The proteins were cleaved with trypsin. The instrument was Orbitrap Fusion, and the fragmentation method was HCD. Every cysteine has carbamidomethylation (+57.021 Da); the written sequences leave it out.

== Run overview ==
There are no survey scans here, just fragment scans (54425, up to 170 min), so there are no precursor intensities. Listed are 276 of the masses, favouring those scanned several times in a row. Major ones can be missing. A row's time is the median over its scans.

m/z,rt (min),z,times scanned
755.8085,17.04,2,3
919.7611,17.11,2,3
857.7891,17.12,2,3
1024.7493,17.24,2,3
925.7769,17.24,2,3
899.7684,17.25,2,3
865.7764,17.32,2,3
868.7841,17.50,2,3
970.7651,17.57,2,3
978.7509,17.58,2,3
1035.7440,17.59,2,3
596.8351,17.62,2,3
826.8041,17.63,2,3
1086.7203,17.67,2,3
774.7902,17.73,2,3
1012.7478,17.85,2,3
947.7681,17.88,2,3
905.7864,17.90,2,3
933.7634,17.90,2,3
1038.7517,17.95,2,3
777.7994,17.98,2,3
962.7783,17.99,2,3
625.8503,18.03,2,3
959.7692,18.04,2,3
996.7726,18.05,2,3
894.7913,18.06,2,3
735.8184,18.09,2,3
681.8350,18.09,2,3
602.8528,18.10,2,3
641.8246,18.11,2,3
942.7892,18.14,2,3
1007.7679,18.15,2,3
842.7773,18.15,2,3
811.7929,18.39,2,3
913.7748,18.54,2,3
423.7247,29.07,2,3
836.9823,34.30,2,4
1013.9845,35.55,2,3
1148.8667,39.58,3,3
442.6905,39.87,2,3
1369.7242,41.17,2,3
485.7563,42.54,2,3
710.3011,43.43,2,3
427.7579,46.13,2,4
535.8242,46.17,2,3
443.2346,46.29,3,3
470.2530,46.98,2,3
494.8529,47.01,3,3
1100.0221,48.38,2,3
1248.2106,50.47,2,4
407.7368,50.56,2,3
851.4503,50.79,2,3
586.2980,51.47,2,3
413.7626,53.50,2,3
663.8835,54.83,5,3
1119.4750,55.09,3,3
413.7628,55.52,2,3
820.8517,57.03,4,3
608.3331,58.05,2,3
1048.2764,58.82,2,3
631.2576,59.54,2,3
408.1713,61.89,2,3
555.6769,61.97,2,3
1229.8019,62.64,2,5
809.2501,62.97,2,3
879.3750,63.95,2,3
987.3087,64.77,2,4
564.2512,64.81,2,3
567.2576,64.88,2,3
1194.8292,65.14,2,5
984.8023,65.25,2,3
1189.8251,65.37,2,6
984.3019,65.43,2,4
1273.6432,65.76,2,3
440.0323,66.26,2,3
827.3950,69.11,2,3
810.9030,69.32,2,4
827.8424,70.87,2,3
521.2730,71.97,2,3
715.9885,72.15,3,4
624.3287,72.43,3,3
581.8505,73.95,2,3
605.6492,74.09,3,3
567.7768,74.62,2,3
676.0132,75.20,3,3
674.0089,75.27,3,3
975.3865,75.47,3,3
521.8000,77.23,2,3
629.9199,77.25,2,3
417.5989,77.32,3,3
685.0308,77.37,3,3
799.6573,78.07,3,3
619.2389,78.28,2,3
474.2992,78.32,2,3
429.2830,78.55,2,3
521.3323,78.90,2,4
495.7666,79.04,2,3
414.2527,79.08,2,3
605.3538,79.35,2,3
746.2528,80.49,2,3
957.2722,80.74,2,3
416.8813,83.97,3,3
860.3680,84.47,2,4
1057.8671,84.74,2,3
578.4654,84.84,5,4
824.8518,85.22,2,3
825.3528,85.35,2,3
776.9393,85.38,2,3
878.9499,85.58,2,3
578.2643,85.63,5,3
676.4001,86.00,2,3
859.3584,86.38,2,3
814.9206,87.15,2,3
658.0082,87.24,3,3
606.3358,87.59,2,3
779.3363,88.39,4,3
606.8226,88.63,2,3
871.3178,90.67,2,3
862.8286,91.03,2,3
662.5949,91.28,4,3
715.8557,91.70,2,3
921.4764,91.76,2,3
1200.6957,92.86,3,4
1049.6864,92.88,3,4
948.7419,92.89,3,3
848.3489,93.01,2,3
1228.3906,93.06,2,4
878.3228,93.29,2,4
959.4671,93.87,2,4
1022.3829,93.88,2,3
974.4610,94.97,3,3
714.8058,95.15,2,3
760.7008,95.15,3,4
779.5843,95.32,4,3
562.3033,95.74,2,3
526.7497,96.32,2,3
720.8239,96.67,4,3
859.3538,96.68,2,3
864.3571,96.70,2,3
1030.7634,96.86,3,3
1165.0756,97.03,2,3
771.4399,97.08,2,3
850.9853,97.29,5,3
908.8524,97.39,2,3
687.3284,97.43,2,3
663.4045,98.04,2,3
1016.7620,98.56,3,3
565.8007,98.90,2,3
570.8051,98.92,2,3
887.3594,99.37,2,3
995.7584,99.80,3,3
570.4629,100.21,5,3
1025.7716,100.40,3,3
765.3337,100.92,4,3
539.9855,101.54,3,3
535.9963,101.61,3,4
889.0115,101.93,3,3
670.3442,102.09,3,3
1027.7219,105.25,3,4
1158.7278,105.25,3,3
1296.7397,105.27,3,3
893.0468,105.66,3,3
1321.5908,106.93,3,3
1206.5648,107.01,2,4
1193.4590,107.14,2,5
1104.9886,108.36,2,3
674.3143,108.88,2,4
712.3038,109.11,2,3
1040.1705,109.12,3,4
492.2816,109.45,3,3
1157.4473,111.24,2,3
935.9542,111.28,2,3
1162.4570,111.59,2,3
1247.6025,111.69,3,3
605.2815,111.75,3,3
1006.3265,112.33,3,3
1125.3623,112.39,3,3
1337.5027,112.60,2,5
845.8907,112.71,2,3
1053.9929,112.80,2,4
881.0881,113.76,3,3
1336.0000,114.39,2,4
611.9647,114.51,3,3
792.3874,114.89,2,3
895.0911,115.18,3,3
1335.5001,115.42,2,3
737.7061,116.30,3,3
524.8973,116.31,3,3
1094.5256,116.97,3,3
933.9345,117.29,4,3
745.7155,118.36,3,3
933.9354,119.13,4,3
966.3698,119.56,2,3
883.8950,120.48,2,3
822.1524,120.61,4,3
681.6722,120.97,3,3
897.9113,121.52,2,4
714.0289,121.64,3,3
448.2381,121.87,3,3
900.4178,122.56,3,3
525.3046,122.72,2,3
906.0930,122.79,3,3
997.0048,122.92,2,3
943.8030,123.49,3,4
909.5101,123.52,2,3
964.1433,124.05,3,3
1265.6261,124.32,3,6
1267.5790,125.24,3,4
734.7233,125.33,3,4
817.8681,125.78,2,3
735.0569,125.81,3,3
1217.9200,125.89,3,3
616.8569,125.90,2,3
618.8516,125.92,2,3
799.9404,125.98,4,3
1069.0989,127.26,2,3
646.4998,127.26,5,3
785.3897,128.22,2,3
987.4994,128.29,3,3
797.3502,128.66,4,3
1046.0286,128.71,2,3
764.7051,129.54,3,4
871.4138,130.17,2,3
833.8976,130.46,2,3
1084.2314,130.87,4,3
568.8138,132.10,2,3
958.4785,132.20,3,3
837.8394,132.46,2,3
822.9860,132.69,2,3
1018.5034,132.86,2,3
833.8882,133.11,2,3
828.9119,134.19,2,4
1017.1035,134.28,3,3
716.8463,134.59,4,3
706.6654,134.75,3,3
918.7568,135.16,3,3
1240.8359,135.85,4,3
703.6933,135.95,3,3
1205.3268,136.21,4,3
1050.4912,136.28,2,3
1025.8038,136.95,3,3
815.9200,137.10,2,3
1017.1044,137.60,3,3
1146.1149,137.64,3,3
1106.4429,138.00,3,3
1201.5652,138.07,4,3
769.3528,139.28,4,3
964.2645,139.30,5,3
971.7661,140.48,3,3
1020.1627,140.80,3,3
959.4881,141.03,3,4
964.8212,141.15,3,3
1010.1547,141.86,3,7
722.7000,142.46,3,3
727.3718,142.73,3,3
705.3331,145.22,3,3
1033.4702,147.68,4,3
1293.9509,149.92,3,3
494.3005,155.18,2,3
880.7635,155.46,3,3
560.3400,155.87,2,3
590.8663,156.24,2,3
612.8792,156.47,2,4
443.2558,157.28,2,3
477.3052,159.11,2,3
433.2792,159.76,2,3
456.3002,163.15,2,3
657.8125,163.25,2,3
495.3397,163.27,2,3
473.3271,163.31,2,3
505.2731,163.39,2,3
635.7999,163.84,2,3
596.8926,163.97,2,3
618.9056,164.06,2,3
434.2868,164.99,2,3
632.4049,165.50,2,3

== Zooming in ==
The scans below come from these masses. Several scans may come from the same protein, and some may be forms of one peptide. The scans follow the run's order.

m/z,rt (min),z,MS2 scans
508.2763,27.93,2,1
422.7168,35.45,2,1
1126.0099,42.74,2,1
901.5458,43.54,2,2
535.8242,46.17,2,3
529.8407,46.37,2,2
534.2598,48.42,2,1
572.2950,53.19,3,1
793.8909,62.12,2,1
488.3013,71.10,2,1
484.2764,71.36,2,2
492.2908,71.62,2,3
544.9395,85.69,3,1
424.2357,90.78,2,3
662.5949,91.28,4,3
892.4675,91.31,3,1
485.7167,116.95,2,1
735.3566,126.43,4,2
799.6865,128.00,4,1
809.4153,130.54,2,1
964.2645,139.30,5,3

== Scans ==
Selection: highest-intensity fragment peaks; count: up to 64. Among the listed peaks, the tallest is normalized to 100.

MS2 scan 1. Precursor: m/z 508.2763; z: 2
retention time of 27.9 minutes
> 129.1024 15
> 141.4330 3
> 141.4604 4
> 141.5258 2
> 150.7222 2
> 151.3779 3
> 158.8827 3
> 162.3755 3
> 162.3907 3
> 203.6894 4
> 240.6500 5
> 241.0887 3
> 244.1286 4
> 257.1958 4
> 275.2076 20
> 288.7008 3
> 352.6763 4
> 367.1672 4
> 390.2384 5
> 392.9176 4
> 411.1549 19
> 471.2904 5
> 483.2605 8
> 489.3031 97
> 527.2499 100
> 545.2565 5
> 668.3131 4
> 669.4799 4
Potential peptides: unknown

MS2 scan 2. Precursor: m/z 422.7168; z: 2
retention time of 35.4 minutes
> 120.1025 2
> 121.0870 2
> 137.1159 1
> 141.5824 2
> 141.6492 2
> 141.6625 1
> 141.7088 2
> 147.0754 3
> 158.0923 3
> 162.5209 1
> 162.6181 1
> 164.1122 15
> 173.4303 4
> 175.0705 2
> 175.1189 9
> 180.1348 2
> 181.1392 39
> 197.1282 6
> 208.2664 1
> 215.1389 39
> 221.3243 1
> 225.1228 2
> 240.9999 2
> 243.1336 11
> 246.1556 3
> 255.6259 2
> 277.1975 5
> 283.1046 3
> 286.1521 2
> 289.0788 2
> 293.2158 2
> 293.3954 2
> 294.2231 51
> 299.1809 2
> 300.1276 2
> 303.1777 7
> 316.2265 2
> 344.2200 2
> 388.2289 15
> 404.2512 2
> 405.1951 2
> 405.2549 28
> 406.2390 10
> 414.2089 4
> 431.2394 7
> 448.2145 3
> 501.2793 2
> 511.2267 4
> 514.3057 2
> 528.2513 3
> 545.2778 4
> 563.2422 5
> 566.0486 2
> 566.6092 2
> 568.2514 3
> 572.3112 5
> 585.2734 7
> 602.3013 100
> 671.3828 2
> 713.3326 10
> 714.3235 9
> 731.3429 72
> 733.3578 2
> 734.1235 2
Potential peptides: {"IEGNQGAR": "secure, 99%"}
Explained peaks: 175.1189 (y_1), 246.1556 (y_2), 303.1777 (y_3), 431.2394 (y_4), 545.2778 (y_5), 602.3013 (y_6), 731.3429 (y_7), 243.1336 (b_2), 158.0923 (y_1-NH3), 286.1521 (y_3-NH3), 528.2513 (y_5-NH3), 585.2734 (y_6-NH3), 713.3326 (y_7-H2O), 714.3235 (y_7-NH3), 225.1228 (b_2-H2O), 215.1389 (a_2), 414.2089 (parent-NH3^2), 300.1276 (internal GNQ)

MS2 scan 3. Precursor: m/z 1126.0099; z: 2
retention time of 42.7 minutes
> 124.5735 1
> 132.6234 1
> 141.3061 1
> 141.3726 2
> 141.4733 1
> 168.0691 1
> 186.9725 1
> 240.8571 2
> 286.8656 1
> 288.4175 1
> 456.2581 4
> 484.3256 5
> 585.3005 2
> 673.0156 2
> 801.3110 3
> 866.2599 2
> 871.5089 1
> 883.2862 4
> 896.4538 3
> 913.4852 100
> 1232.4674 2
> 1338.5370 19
Potential peptides: unassigned

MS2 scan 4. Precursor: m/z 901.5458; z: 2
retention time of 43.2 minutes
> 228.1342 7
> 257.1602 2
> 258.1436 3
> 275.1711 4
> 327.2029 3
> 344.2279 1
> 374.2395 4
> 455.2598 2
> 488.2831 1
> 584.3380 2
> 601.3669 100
Potential peptides: none found

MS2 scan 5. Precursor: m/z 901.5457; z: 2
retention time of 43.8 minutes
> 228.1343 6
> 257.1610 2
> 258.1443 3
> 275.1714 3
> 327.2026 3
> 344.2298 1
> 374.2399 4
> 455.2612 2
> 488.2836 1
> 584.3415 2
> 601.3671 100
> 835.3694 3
Potential peptides: none found

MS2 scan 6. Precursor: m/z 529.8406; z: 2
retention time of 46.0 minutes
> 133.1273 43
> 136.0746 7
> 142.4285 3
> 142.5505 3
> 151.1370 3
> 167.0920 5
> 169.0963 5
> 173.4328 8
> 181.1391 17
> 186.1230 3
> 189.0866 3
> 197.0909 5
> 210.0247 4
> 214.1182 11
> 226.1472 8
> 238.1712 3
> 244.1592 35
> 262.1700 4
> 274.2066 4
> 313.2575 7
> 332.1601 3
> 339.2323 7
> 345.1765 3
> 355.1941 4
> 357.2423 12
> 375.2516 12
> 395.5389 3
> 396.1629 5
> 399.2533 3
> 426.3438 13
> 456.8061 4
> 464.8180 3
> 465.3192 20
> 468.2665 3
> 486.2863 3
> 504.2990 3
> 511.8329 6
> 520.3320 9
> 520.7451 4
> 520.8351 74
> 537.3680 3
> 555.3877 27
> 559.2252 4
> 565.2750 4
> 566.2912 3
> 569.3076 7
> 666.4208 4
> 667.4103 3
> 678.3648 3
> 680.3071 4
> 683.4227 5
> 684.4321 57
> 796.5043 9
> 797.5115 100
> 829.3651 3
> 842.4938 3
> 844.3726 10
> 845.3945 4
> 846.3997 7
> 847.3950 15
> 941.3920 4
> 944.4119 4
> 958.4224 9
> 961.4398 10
Potential peptides: {"K[Label:2H(4)]ELEEK[Label:2H(4)]IR[Label:13C(6)]": "uncertain, 45%", "K[Label:2H(4)]EIEEK[Label:2H(4)]LR[Label:13C(6)]": "uncertain, 45%", "EK[Label:2H(4)]LEEK[Label:2H(4)]IR[Label:13C(6)]": "outside chance, 5%"}
Source protein: UV radiation resistance-associated gene protein (UVRAG, Q9P2Y5)
Explained peaks (top candidate): 181.1391 (y_1), 426.3438 (y_3), 555.3877 (y_4), 684.4321 (y_5), 797.5115 (y_6), 399.2533 (y_6^2), 262.1700 (b_2), 375.2516 (b_3), 504.2990 (b_4), 537.3680 (y_4-H2O), 666.4208 (y_5-H2O), 667.4103 (y_5-NH3), 244.1592 (b_2-H2O), 357.2423 (b_3-H2O), 486.2863 (b_4-H2O), 520.8351 (parent-H2O^2)

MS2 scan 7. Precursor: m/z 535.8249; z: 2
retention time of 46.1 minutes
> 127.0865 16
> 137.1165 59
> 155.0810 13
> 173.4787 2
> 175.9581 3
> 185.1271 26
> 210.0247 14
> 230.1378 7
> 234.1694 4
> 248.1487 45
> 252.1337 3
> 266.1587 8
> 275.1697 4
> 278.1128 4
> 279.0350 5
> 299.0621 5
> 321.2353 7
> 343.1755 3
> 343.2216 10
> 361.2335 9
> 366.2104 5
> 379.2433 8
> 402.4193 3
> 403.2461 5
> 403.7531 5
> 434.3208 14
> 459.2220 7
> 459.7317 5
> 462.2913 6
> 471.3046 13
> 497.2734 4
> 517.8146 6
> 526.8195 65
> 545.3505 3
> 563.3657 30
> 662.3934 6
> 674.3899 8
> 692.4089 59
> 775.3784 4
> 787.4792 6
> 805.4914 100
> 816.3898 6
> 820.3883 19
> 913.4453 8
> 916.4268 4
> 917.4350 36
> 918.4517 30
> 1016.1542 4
Potential peptides: {"K[Label:13C(6)15N(2)]ELEEK[Label:13C(6)15N(2)]IR[Label:13C(6)15N(4)]": "uncertain, 45%", "K[Label:13C(6)15N(2)]EIEEK[Label:13C(6)15N(2)]LR[Label:13C(6)15N(4)]": "uncertain, 45%", "EK[Label:13C(6)15N(2)]LEEK[Label:13C(6)15N(2)]IR[Label:13C(6)15N(4)]": "outside chance, 5%"}
Source protein: UV radiation resistance-associated gene protein (UVRAG, Q9P2Y5)
Explained peaks (top candidate): 185.1271 (y_1), 434.3208 (y_3), 563.3657 (y_4), 692.4089 (y_5), 805.4914 (y_6), 403.2461 (y_6^2), 266.1587 (b_2), 379.2433 (b_3), 545.3505 (y_4-H2O), 674.3899 (y_5-H2O), 787.4792 (y_6-H2O), 248.1487 (b_2-H2O), 361.2335 (b_3-H2O), 526.8195 (parent-H2O^2)

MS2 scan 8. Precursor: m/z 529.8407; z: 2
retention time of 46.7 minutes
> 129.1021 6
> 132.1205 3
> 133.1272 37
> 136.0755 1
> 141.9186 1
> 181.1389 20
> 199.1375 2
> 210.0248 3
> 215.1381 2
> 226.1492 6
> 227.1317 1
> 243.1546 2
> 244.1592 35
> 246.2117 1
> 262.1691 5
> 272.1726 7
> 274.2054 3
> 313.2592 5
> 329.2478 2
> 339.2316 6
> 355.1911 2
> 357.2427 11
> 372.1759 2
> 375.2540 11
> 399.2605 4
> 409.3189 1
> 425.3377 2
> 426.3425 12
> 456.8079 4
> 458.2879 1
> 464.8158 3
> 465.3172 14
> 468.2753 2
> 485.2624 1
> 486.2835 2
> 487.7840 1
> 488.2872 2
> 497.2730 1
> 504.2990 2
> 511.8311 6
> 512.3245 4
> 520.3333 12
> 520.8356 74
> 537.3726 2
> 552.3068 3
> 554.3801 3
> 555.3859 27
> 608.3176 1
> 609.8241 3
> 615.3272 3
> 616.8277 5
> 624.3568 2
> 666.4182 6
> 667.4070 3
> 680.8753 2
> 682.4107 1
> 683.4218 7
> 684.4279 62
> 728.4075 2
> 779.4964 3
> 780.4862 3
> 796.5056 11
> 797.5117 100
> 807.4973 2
Potential peptides: {"K[Label:2H(4)]ELEEK[Label:2H(4)]IR[Label:13C(6)]": "outside chance, 35%", "K[Label:2H(4)]EIEEK[Label:2H(4)]LR[Label:13C(6)]": "outside chance, 35%", "EK[Label:2H(4)]LEEK[Label:2H(4)]IR[Label:13C(6)]": "outside chance, 30%"}
Source protein: UV radiation resistance-associated gene protein (UVRAG, Q9P2Y5), if the peptide is right
Explained peaks (top candidate): 181.1389 (y_1), 426.3425 (y_3), 555.3859 (y_4), 684.4279 (y_5), 797.5117 (y_6), 399.2605 (y_6^2), 262.1691 (b_2), 375.2540 (b_3), 504.2990 (b_4), 409.3189 (y_3-NH3), 537.3726 (y_4-H2O), 666.4182 (y_5-H2O), 667.4070 (y_5-NH3), 779.4964 (y_6-H2O), 780.4862 (y_6-NH3), 244.1592 (b_2-H2O), 357.2427 (b_3-H2O), 486.2835 (b_4-H2O), 615.3272 (b_5-H2O), 520.8356 (parent-H2O^2), 246.2117 (internal K[Label:2H(4)]I), 372.1759 (internal ELE)

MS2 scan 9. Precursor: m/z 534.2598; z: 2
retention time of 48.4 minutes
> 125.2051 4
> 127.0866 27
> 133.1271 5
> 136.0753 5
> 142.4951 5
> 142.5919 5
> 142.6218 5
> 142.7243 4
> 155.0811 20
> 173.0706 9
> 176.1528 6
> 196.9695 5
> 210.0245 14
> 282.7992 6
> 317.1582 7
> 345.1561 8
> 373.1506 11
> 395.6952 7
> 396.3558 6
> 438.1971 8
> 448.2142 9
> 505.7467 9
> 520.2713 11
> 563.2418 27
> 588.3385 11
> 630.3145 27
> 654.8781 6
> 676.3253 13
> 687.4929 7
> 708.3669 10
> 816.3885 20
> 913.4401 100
Potential peptides: {"GPPGEP[Oxidation]GVEGR": "outside chance, 35%"}
Explained peaks: 630.3145 (y_6), 816.3885 (y_8), 913.4401 (y_9), 505.7467 (y_10^2), 155.0811 (b_2), 438.1971 (b_5), 448.2142 (y_9-H2O^2), 127.0866 (a_2)

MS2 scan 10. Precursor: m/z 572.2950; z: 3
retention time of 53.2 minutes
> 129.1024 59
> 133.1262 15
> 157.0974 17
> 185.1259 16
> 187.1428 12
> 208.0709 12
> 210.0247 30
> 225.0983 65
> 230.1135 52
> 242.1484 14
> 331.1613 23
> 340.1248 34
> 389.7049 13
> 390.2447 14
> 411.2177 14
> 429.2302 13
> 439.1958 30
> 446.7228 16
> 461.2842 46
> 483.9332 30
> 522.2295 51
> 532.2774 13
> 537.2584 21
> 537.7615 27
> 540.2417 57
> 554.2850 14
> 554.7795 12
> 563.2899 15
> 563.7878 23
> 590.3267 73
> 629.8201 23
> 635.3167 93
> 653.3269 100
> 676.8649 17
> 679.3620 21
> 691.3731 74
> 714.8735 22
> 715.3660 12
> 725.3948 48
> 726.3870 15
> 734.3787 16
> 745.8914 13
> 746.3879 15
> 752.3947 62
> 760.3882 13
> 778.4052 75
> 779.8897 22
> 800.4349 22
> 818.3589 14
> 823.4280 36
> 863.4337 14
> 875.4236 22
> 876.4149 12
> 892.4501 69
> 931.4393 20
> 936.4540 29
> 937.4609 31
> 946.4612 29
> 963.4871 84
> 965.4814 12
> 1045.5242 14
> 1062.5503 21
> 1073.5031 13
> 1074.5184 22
Potential peptides: {"SHDVTIVANSTEASRK": "secure, 99%"}
Explained peaks: 390.2447 (y_3), 461.2842 (y_4), 590.3267 (y_5), 691.3731 (y_6), 778.4052 (y_7), 389.7049 (y_7^2), 892.4501 (y_8), 446.7228 (y_8^2), 963.4871 (y_9), 1062.5503 (y_10), 745.8914 (y_14^2), 225.0983 (b_2), 340.1248 (b_3), 439.1958 (b_4), 540.2417 (b_5), 653.3269 (b_6), 752.3947 (b_7), 823.4280 (b_8), 937.4609 (b_9), 563.2899 (b_11^2), 129.1024 (y_1-H2O), 760.3882 (y_7-H2O), 875.4236 (y_8-NH3), 946.4612 (y_9-NH3), 1045.5242 (y_10-NH3), 522.2295 (b_5-H2O), 635.3167 (b_6-H2O), 734.3787 (b_7-H2O), 746.3879 (y_14^2 M+1)

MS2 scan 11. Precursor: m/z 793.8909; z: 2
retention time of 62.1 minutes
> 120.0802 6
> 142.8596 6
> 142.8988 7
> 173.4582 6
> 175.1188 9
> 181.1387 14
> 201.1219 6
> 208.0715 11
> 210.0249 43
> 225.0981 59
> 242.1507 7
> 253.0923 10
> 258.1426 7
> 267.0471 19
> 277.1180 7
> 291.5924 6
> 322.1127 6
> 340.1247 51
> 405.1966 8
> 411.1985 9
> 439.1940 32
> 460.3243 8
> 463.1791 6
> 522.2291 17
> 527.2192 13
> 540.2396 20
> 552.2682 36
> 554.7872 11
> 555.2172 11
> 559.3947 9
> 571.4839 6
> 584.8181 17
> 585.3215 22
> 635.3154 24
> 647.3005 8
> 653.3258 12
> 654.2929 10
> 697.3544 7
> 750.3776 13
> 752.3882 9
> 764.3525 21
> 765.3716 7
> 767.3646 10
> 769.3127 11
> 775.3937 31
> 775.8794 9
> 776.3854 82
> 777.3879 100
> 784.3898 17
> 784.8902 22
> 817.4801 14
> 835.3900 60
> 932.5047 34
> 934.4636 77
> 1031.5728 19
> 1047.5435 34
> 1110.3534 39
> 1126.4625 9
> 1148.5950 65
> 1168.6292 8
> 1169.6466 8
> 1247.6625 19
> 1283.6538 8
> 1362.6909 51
Relative to scan 10, this peptide measures about 128.10 Da lighter. The peaks in common include that scan's b_2, b_3, b_4, b_5, b_6 and b_7. Shifted by that mass: scan 10's y_8 to 764.3525 (y_7 here), y_9 to 835.3900 (y_8 here), y_10 to 934.4636 (y_9 here).
Potential peptides: {"SHDVTIVANSTEASR": "secure, 99%"}
Explained peaks: 175.1188 (y_1), 764.3525 (y_7), 835.3900 (y_8), 934.4636 (y_9), 1047.5435 (y_10), 1148.5950 (y_11), 1247.6625 (y_12), 1362.6909 (y_13), 750.3776 (y_14^2), 225.0981 (b_2), 340.1247 (b_3), 439.1940 (b_4), 540.2396 (b_5), 653.3258 (b_6), 752.3882 (b_7), 322.1127 (b_3-H2O), 522.2291 (b_5-H2O), 635.3154 (b_6-H2O), 411.1985 (a_4), 784.8902 (parent-H2O^2), 201.1219 (internal VT), 253.0923 (internal HD)

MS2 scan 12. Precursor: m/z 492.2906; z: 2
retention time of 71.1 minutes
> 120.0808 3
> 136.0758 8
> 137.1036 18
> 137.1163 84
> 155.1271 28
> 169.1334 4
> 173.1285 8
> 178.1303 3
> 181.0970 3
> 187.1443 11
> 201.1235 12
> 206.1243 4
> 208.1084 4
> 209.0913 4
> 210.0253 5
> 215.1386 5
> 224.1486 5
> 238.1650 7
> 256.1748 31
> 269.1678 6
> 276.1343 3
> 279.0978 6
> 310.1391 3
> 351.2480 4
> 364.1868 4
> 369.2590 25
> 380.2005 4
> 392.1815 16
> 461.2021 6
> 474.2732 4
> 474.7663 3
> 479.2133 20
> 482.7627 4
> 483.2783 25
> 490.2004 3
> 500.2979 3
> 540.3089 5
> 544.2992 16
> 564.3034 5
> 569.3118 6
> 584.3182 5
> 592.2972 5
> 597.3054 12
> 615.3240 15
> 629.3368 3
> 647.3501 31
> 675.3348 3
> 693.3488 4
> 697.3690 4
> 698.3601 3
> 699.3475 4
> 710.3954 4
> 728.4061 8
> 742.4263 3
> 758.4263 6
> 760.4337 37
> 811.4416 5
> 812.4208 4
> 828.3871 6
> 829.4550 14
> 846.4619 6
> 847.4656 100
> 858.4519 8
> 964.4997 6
Potential peptides: {"K[Label:13C(6)15N(2)]SLYDLTK[Label:13C(6)15N(2)]": "secure, 99%"}
Explained peaks: 155.1271 (y_1), 256.1748 (y_2), 369.2590 (y_3), 647.3501 (y_5), 760.4337 (y_6), 847.4656 (y_7), 224.1486 (b_2), 500.2979 (b_4), 615.3240 (b_5), 728.4061 (b_6), 829.4550 (b_7), 137.1163 (y_1-H2O), 238.1650 (y_2-H2O), 351.2480 (y_3-H2O), 629.3368 (y_5-H2O), 742.4263 (y_6-H2O), 710.3954 (b_6-H2O), 811.4416 (b_7-H2O), 812.4208 (b_7-NH3), 173.1285 (internal SL-CO), 187.1443 (internal LT-CO), 201.1235 (internal SL), 215.1386 (internal LT), 279.0978 (internal YD), 364.1868 (internal SLY), 392.1815 (internal LYD), 479.2133 (internal SLYD), 136.0758 (immonium Y)

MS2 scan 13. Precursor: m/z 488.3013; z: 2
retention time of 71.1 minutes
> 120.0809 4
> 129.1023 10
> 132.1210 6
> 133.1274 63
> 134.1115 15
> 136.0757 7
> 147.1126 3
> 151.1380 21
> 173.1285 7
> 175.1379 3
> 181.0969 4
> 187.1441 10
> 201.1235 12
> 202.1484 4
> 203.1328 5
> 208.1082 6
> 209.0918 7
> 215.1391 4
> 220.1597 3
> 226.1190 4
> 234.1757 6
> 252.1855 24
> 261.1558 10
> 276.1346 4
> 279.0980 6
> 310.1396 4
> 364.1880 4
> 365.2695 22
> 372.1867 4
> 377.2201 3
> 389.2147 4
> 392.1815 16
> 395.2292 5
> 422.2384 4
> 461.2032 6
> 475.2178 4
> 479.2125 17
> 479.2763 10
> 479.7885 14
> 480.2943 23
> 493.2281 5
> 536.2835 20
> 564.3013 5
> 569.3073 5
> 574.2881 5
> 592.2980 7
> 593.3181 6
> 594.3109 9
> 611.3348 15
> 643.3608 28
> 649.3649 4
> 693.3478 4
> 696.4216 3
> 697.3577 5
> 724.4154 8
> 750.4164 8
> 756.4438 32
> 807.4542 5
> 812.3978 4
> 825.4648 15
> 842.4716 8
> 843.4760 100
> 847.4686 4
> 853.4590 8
Potential peptides: {"K[Label:2H(4)]SLYDLTK[Label:2H(4)]": "secure, 99%"}
Explained peaks: 151.1380 (y_1), 252.1855 (y_2), 365.2695 (y_3), 480.2943 (y_4), 643.3608 (y_5), 756.4438 (y_6), 843.4760 (y_7), 422.2384 (y_7^2), 220.1597 (b_2), 611.3348 (b_5), 724.4154 (b_6), 825.4648 (b_7), 133.1274 (y_1-H2O), 134.1115 (y_1-NH3), 234.1757 (y_2-H2O), 202.1484 (b_2-H2O), 203.1328 (b_2-NH3), 479.2763 (b_4-NH3), 593.3181 (b_5-H2O), 594.3109 (b_5-NH3), 807.4542 (b_7-H2O), 696.4216 (a_6), 479.7885 (parent-NH3^2), 173.1285 (internal SL-CO), 187.1441 (internal LT-CO), 201.1235 (internal SL), 215.1391 (internal LT), 279.0980 (internal YD), 364.1880 (internal SLY), 392.1815 (internal LYD), 479.2125 (internal SLYD), 493.2281 (internal YDLT), 136.0757 (immonium Y)

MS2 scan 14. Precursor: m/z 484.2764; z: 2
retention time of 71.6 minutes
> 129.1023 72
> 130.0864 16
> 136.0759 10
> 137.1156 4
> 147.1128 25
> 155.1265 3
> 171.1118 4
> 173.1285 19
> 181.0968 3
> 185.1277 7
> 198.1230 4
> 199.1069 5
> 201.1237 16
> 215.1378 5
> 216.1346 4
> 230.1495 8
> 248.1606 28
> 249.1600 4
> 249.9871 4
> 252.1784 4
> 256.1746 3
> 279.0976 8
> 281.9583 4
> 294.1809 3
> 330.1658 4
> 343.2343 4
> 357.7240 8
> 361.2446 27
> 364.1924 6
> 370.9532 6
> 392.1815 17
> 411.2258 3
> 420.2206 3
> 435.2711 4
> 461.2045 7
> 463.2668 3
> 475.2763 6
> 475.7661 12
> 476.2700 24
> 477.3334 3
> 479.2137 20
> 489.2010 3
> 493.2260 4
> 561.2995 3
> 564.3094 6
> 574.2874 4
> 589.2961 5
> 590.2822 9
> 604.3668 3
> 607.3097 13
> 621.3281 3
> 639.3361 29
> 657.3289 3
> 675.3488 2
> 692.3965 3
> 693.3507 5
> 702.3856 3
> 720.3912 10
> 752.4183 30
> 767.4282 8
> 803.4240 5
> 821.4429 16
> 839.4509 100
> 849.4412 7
Potential peptides: {"KSLYDLTK": "secure, 99%"}
Explained peaks: 147.1128 (y_1), 248.1606 (y_2), 361.2446 (y_3), 476.2700 (y_4), 639.3361 (y_5), 752.4183 (y_6), 839.4509 (y_7), 216.1346 (b_2), 607.3097 (b_5), 720.3912 (b_6), 821.4429 (b_7), 411.2258 (b_7^2), 129.1023 (y_1-H2O), 130.0864 (y_1-NH3), 230.1495 (y_2-H2O), 343.2343 (y_3-H2O), 621.3281 (y_5-H2O), 198.1230 (b_2-H2O), 199.1069 (b_2-NH3), 589.2961 (b_5-H2O), 590.2822 (b_5-NH3), 702.3856 (b_6-H2O), 803.4240 (b_7-H2O), 692.3965 (a_6), 475.2763 (parent-H2O^2), 475.7661 (parent-NH3^2), 173.1285 (internal SL-CO), 201.1237 (internal SL), 215.1378 (internal LT), 279.0976 (internal YD), 330.1658 (internal DLT), 392.1815 (internal LYD), 479.2137 (internal SLYD), 493.2260 (internal YDLT), 136.0759 (immonium Y)

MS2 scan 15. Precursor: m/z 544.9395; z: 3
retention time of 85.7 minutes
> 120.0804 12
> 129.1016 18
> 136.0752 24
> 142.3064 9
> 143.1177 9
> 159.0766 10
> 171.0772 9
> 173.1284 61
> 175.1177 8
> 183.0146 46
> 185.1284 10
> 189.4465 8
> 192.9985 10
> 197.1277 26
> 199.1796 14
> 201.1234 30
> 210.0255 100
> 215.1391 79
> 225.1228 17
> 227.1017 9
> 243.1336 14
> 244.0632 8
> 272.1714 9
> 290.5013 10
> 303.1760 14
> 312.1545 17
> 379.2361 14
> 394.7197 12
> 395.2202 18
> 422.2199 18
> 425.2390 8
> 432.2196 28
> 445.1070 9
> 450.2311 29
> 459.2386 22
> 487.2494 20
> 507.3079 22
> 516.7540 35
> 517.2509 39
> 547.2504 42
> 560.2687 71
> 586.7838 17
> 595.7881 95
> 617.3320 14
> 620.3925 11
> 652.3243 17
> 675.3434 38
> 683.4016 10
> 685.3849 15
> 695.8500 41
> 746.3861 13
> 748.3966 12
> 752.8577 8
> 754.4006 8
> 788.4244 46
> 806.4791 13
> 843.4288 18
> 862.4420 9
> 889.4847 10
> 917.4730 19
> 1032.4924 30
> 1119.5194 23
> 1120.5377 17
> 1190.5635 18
Potential peptides: {"ELSLASN[Deamidated]ELKDEGAR": "secure, 99%"}
Explained peaks: 175.1177 (y_1), 303.1760 (y_3), 432.2196 (y_4), 547.2504 (y_5), 675.3434 (y_6), 788.4244 (y_7), 394.7197 (y_7^2), 917.4730 (y_8), 459.2386 (y_8^2), 1032.4924 (y_9), 516.7540 (y_9^2), 1119.5194 (y_10), 560.2687 (y_10^2), 1190.5635 (y_11), 595.7881 (y_11^2), 652.3243 (y_12^2), 695.8500 (y_13^2), 243.1336 (b_2), 450.2311 (y_8-H2O^2), 586.7838 (y_11-H2O^2), 225.1228 (b_2-H2O), 312.1545 (b_3-H2O), 425.2390 (b_4-H2O), 215.1391 (a_2), 159.0766 (internal AS), 173.1284 (internal LS-CO), 185.1284 (internal LA), 201.1234 (internal LS), 517.2509 (y_9^2 M+1)

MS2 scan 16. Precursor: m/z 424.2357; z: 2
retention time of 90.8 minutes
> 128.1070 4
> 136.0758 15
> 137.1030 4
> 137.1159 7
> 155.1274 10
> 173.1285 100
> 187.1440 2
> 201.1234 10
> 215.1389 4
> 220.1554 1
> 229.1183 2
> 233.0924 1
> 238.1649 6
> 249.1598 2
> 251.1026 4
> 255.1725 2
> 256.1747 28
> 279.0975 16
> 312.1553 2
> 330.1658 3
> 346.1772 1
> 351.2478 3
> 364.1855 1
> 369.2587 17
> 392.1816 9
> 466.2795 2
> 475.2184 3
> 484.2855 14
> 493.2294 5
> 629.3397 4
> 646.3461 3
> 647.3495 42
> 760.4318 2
Compared with scan 12, this peptide measures about 136.11 Da lighter. Recurring here: scan 12's y_1, y_2, y_3, y_5 and y_6. Shifted by that mass: that scan's b_4 to 364.1855 (b_3 here).
Potential peptides: {"SLYDLTK[Label:13C(6)15N(2)]": "secure, 99%"}
Explained peaks: 155.1274 (y_1), 256.1747 (y_2), 369.2587 (y_3), 484.2855 (y_4), 647.3495 (y_5), 760.4318 (y_6), 201.1234 (b_2), 364.1855 (b_3), 137.1159 (y_1-H2O), 238.1649 (y_2-H2O), 351.2478 (y_3-H2O), 466.2795 (y_4-H2O), 629.3397 (y_5-H2O), 346.1772 (b_3-H2O), 173.1285 (a_2), 187.1440 (internal LT-CO), 215.1389 (internal LT), 229.1183 (internal DL), 251.1026 (internal YD-CO), 279.0975 (internal YD), 312.1553 (internal DLT-H2O), 330.1658 (internal DLT), 392.1816 (internal LYD), 493.2294 (internal YDLT), 136.0758 (immonium Y)

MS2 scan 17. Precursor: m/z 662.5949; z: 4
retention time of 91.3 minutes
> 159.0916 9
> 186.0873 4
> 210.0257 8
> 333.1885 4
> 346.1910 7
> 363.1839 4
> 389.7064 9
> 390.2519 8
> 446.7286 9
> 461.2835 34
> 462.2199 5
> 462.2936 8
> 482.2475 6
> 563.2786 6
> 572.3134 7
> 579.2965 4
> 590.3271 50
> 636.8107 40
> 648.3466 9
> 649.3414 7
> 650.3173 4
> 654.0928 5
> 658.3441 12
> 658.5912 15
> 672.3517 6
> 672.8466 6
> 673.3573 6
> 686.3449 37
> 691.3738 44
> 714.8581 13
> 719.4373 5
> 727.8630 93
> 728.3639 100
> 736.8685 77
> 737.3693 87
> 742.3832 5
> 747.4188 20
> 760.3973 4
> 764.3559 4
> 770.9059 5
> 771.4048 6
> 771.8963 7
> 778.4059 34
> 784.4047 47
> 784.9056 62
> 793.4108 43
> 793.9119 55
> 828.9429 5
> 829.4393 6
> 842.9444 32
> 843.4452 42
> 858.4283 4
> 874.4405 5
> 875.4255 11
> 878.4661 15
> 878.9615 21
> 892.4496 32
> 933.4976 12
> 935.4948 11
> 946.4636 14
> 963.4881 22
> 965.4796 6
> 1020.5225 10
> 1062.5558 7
Against scan 10, the neutral mass is about 932.49 Da heavier. Recurring here: that scan's y_5, y_6, y_7, y_7^2, y_8, y_8^2, y_9 and y_10.
Potential peptides: {"VRYTQVWSHDVTIVANSTEASRK": "secure, 99%"}
Explained peaks: 461.2835 (y_4), 590.3271 (y_5), 691.3738 (y_6), 346.1910 (y_6^2), 778.4059 (y_7), 389.7064 (y_7^2), 892.4496 (y_8), 446.7286 (y_8^2), 963.4881 (y_9), 482.2475 (y_9^2), 1062.5558 (y_10), 648.3466 (b_5), 747.4188 (b_6), 933.4976 (b_7), 1020.5225 (b_8), 579.2965 (b_9^2), 636.8107 (b_10^2), 686.3449 (b_11^2), 736.8685 (b_12^2), 793.4108 (b_13^2), 842.9444 (b_14^2), 878.4661 (b_15^2), 572.3134 (y_5-H2O), 673.3573 (y_6-H2O), 760.3973 (y_7-H2O), 874.4405 (y_8-H2O), 875.4255 (y_8-NH3), 946.4636 (y_9-NH3), 727.8630 (b_12-H2O^2), 784.4047 (b_13-H2O^2), 658.3441 (parent-NH3^4), 186.0873 (internal AN), 159.0916 (immonium W), 658.5912 (parent-NH3^4 M+1), 728.3639 (b_12-H2O^2 M+1), 737.3693 (b_12^2 M+1), 784.9056 (b_13-H2O^2 M+1), 793.9119 (b_13^2 M+1), 843.4452 (b_14^2 M+1), 878.9615 (b_15^2 M+1)

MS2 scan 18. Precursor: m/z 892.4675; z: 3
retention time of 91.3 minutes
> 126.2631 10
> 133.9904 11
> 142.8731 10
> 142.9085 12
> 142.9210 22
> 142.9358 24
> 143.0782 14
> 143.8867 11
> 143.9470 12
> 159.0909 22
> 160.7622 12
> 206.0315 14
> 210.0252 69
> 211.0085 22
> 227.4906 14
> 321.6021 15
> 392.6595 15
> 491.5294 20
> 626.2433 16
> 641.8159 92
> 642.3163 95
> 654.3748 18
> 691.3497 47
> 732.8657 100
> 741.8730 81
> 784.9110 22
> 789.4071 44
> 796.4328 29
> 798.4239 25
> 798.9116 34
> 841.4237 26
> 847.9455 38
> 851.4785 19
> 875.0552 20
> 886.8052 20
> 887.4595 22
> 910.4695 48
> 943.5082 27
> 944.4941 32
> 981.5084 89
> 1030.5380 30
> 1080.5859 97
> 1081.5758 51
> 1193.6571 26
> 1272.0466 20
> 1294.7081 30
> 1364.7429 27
Potential peptides: {"VR[Label:13C(6)15N(4)]YTQVWSHDVTIVANSTEASR[Label:13C(6)15N(4)]K[Label:13C(6)15N(2)]": "probable, 90%"}
Explained peaks: 796.4328 (y_7), 910.4695 (y_8), 981.5084 (y_9), 1080.5859 (y_10), 1193.6571 (y_11), 1294.7081 (y_12), 943.5082 (b_7), 1030.5380 (b_8), 641.8159 (b_10^2), 691.3497 (b_11^2), 741.8730 (b_12^2), 798.4239 (b_13^2), 847.9455 (b_14^2), 732.8657 (b_12-H2O^2), 789.4071 (b_13-H2O^2), 886.8052 (parent-NH3^3), 159.0909 (immonium W), 642.3163 (b_10^2 M+1)

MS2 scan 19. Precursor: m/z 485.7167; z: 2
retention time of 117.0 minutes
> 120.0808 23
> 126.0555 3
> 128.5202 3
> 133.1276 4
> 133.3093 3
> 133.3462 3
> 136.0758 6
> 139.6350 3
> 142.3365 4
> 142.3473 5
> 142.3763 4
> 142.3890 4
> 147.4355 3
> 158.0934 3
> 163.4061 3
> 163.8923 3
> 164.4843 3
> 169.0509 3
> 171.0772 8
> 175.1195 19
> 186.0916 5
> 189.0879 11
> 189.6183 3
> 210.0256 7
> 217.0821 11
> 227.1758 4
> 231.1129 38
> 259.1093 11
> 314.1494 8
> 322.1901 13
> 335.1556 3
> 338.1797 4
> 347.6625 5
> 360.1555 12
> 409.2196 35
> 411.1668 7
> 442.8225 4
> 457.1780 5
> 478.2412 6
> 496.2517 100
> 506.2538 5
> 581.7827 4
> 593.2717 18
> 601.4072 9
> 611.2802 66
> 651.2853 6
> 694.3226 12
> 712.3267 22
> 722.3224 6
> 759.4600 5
Potential peptides: {"[Gln->pyro-Glu]-QFTDSSFR": "secure, 99%"}
Explained peaks: 175.1195 (y_1), 322.1901 (y_2), 409.2196 (y_3), 496.2517 (y_4), 611.2802 (y_5), 712.3267 (y_6), 259.1093 (b_2), 360.1555 (b_3), 158.0934 (y_1-NH3), 478.2412 (y_4-H2O), 593.2717 (y_5-H2O), 694.3226 (y_6-H2O), 347.6625 (y_6-H2O^2), 231.1129 (a_2), 189.0879 (internal TD-CO), 217.0821 (internal TD), 120.0808 (immonium F)

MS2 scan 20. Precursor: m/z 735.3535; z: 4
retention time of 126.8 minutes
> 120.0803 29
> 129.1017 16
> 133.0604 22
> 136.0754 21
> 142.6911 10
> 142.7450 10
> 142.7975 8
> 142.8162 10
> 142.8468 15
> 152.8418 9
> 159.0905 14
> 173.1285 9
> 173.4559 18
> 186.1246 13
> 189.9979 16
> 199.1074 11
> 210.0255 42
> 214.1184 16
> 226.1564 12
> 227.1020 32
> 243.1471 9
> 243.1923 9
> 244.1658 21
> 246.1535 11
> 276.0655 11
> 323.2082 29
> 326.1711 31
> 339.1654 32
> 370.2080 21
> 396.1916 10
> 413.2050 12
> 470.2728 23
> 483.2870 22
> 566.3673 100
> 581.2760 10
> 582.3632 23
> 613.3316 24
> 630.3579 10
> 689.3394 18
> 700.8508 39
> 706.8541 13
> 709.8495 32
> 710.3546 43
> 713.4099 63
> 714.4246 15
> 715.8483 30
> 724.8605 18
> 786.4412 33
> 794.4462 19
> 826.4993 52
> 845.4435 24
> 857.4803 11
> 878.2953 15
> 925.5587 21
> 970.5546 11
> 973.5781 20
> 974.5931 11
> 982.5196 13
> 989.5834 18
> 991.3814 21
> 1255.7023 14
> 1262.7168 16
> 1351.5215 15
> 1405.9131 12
Potential peptides: {"DCGCKPCICTVPEVSSVFIFP[Oxidation]PKPK": "outside chance, 15%", "DCGCKPCICTVPEVSSVFIFPP[Oxidation]KPK": "outside chance, 15%"}
Explained peaks (top candidate): 244.1658 (y_2), 582.3632 (y_5), 989.5834 (y_8), 1262.7168 (y_11), 794.4462 (y_14^2), 276.0655 (b_2), 878.2953 (b_7), 991.3814 (b_8), 1351.5215 (b_11), 129.1017 (y_1-H2O), 226.1564 (y_2-H2O), 120.0803 (immonium F)

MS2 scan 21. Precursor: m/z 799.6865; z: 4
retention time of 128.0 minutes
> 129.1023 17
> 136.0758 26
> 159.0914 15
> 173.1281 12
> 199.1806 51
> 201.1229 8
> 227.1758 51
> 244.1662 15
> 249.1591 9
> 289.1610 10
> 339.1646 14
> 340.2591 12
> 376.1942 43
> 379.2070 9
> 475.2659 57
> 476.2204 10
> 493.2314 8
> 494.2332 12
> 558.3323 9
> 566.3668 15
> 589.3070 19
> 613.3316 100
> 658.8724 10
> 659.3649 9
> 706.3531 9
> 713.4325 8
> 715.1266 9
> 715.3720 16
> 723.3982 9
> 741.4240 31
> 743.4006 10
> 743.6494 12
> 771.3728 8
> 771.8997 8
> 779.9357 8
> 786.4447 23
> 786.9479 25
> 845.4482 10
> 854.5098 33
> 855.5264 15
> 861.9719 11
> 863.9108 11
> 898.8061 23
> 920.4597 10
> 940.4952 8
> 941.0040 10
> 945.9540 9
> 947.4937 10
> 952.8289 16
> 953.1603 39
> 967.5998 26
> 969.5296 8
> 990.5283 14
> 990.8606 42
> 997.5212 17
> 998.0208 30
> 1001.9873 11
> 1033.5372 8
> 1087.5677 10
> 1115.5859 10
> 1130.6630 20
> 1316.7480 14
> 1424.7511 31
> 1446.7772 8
Potential peptides: {"WLLQSLRDQQRHSLGTGFESANILLSPK isolated at M+1": "outside chance, 35%"}
Explained peaks: 244.1662 (y_2), 855.5264 (y_8), 741.4240 (b_6), 1424.7511 (b_11), 129.1023 (y_1-H2O), 713.4325 (a_6), 159.0914 (immonium W)

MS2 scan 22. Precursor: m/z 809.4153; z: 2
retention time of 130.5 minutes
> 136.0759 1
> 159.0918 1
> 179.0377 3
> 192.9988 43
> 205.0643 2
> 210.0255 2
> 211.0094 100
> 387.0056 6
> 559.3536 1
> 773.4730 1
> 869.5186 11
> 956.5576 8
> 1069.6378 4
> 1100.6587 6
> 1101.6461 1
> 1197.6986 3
Potential peptides: {"M[Oxidation]GSEGALSPGGVASLLR": "probable, 90%"}
Explained peaks: 559.3536 (y_5), 869.5186 (y_9), 956.5576 (y_10), 1069.6378 (y_11), 1197.6986 (y_13), 205.0643 (b_2)

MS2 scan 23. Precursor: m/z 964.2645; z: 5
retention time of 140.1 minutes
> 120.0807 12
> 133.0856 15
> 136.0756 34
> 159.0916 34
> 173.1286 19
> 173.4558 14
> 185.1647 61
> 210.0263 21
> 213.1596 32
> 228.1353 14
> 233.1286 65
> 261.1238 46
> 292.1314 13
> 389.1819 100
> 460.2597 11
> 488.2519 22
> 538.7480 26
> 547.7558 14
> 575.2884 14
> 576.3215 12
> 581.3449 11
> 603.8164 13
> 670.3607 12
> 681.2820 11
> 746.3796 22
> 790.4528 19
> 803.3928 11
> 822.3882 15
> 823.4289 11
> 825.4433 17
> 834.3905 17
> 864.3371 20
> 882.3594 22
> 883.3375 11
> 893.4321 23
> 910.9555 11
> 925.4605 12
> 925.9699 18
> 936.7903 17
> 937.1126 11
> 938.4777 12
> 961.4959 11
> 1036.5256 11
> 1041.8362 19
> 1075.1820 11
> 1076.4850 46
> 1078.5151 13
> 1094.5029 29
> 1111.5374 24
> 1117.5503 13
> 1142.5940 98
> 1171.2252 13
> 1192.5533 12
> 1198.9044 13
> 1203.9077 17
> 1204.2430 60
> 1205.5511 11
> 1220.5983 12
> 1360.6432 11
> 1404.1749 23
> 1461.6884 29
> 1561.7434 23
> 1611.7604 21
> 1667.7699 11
Potential peptides: no confident match

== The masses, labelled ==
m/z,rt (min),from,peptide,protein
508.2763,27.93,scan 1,no label,-
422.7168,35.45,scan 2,IEGNQGAR,-
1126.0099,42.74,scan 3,no label,-
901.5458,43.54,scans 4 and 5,no label,-
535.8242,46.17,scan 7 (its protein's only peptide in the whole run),K[Label:13C(6)15N(2)]ELEEK[Label:13C(6)15N(2)]IR[Label:13C(6)15N(4)] (I or L uncertain),UVRAG (rests on one peptide)
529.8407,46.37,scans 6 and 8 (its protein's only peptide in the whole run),K[Label:2H(4)]ELEEK[Label:2H(4)]IR[Label:13C(6)] (I or L uncertain),UVRAG (rests on one peptide)
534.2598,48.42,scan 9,GPPGEP[Oxidation]GVEGR (only a guess),-
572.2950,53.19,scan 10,SHDVTIVANSTEASRK,-
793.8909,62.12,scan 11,SHDVTIVANSTEASR,-
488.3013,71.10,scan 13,K[Label:2H(4)]SLYDLTK[Label:2H(4)],-
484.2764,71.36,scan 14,KSLYDLTK,-
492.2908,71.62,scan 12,K[Label:13C(6)15N(2)]SLYDLTK[Label:13C(6)15N(2)],-
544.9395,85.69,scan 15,ELSLASN[Deamidated]ELKDEGAR,-
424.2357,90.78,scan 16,SLYDLTK[Label:13C(6)15N(2)],-
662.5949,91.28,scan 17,VRYTQVWSHDVTIVANSTEASRK,-
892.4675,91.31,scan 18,VR[Label:13C(6)15N(4)]YTQVWSHDVTIVANSTEASR[Label:13C(6)15N(4)]K[Label:13C(6)15N(2)],-
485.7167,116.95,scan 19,[Gln->pyro-Glu]-QFTDSSFR,-
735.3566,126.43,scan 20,DCGCKPCICTVPEVSSVFIFP[Oxidation]PKPK (only a guess),-
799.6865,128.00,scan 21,WLLQSLRDQQRHSLGTGFESANILLSPK isolated at M+1 (only a guess),-
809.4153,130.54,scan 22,M[Oxidation]GSEGALSPGGVASLLR,-
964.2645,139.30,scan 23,no label,-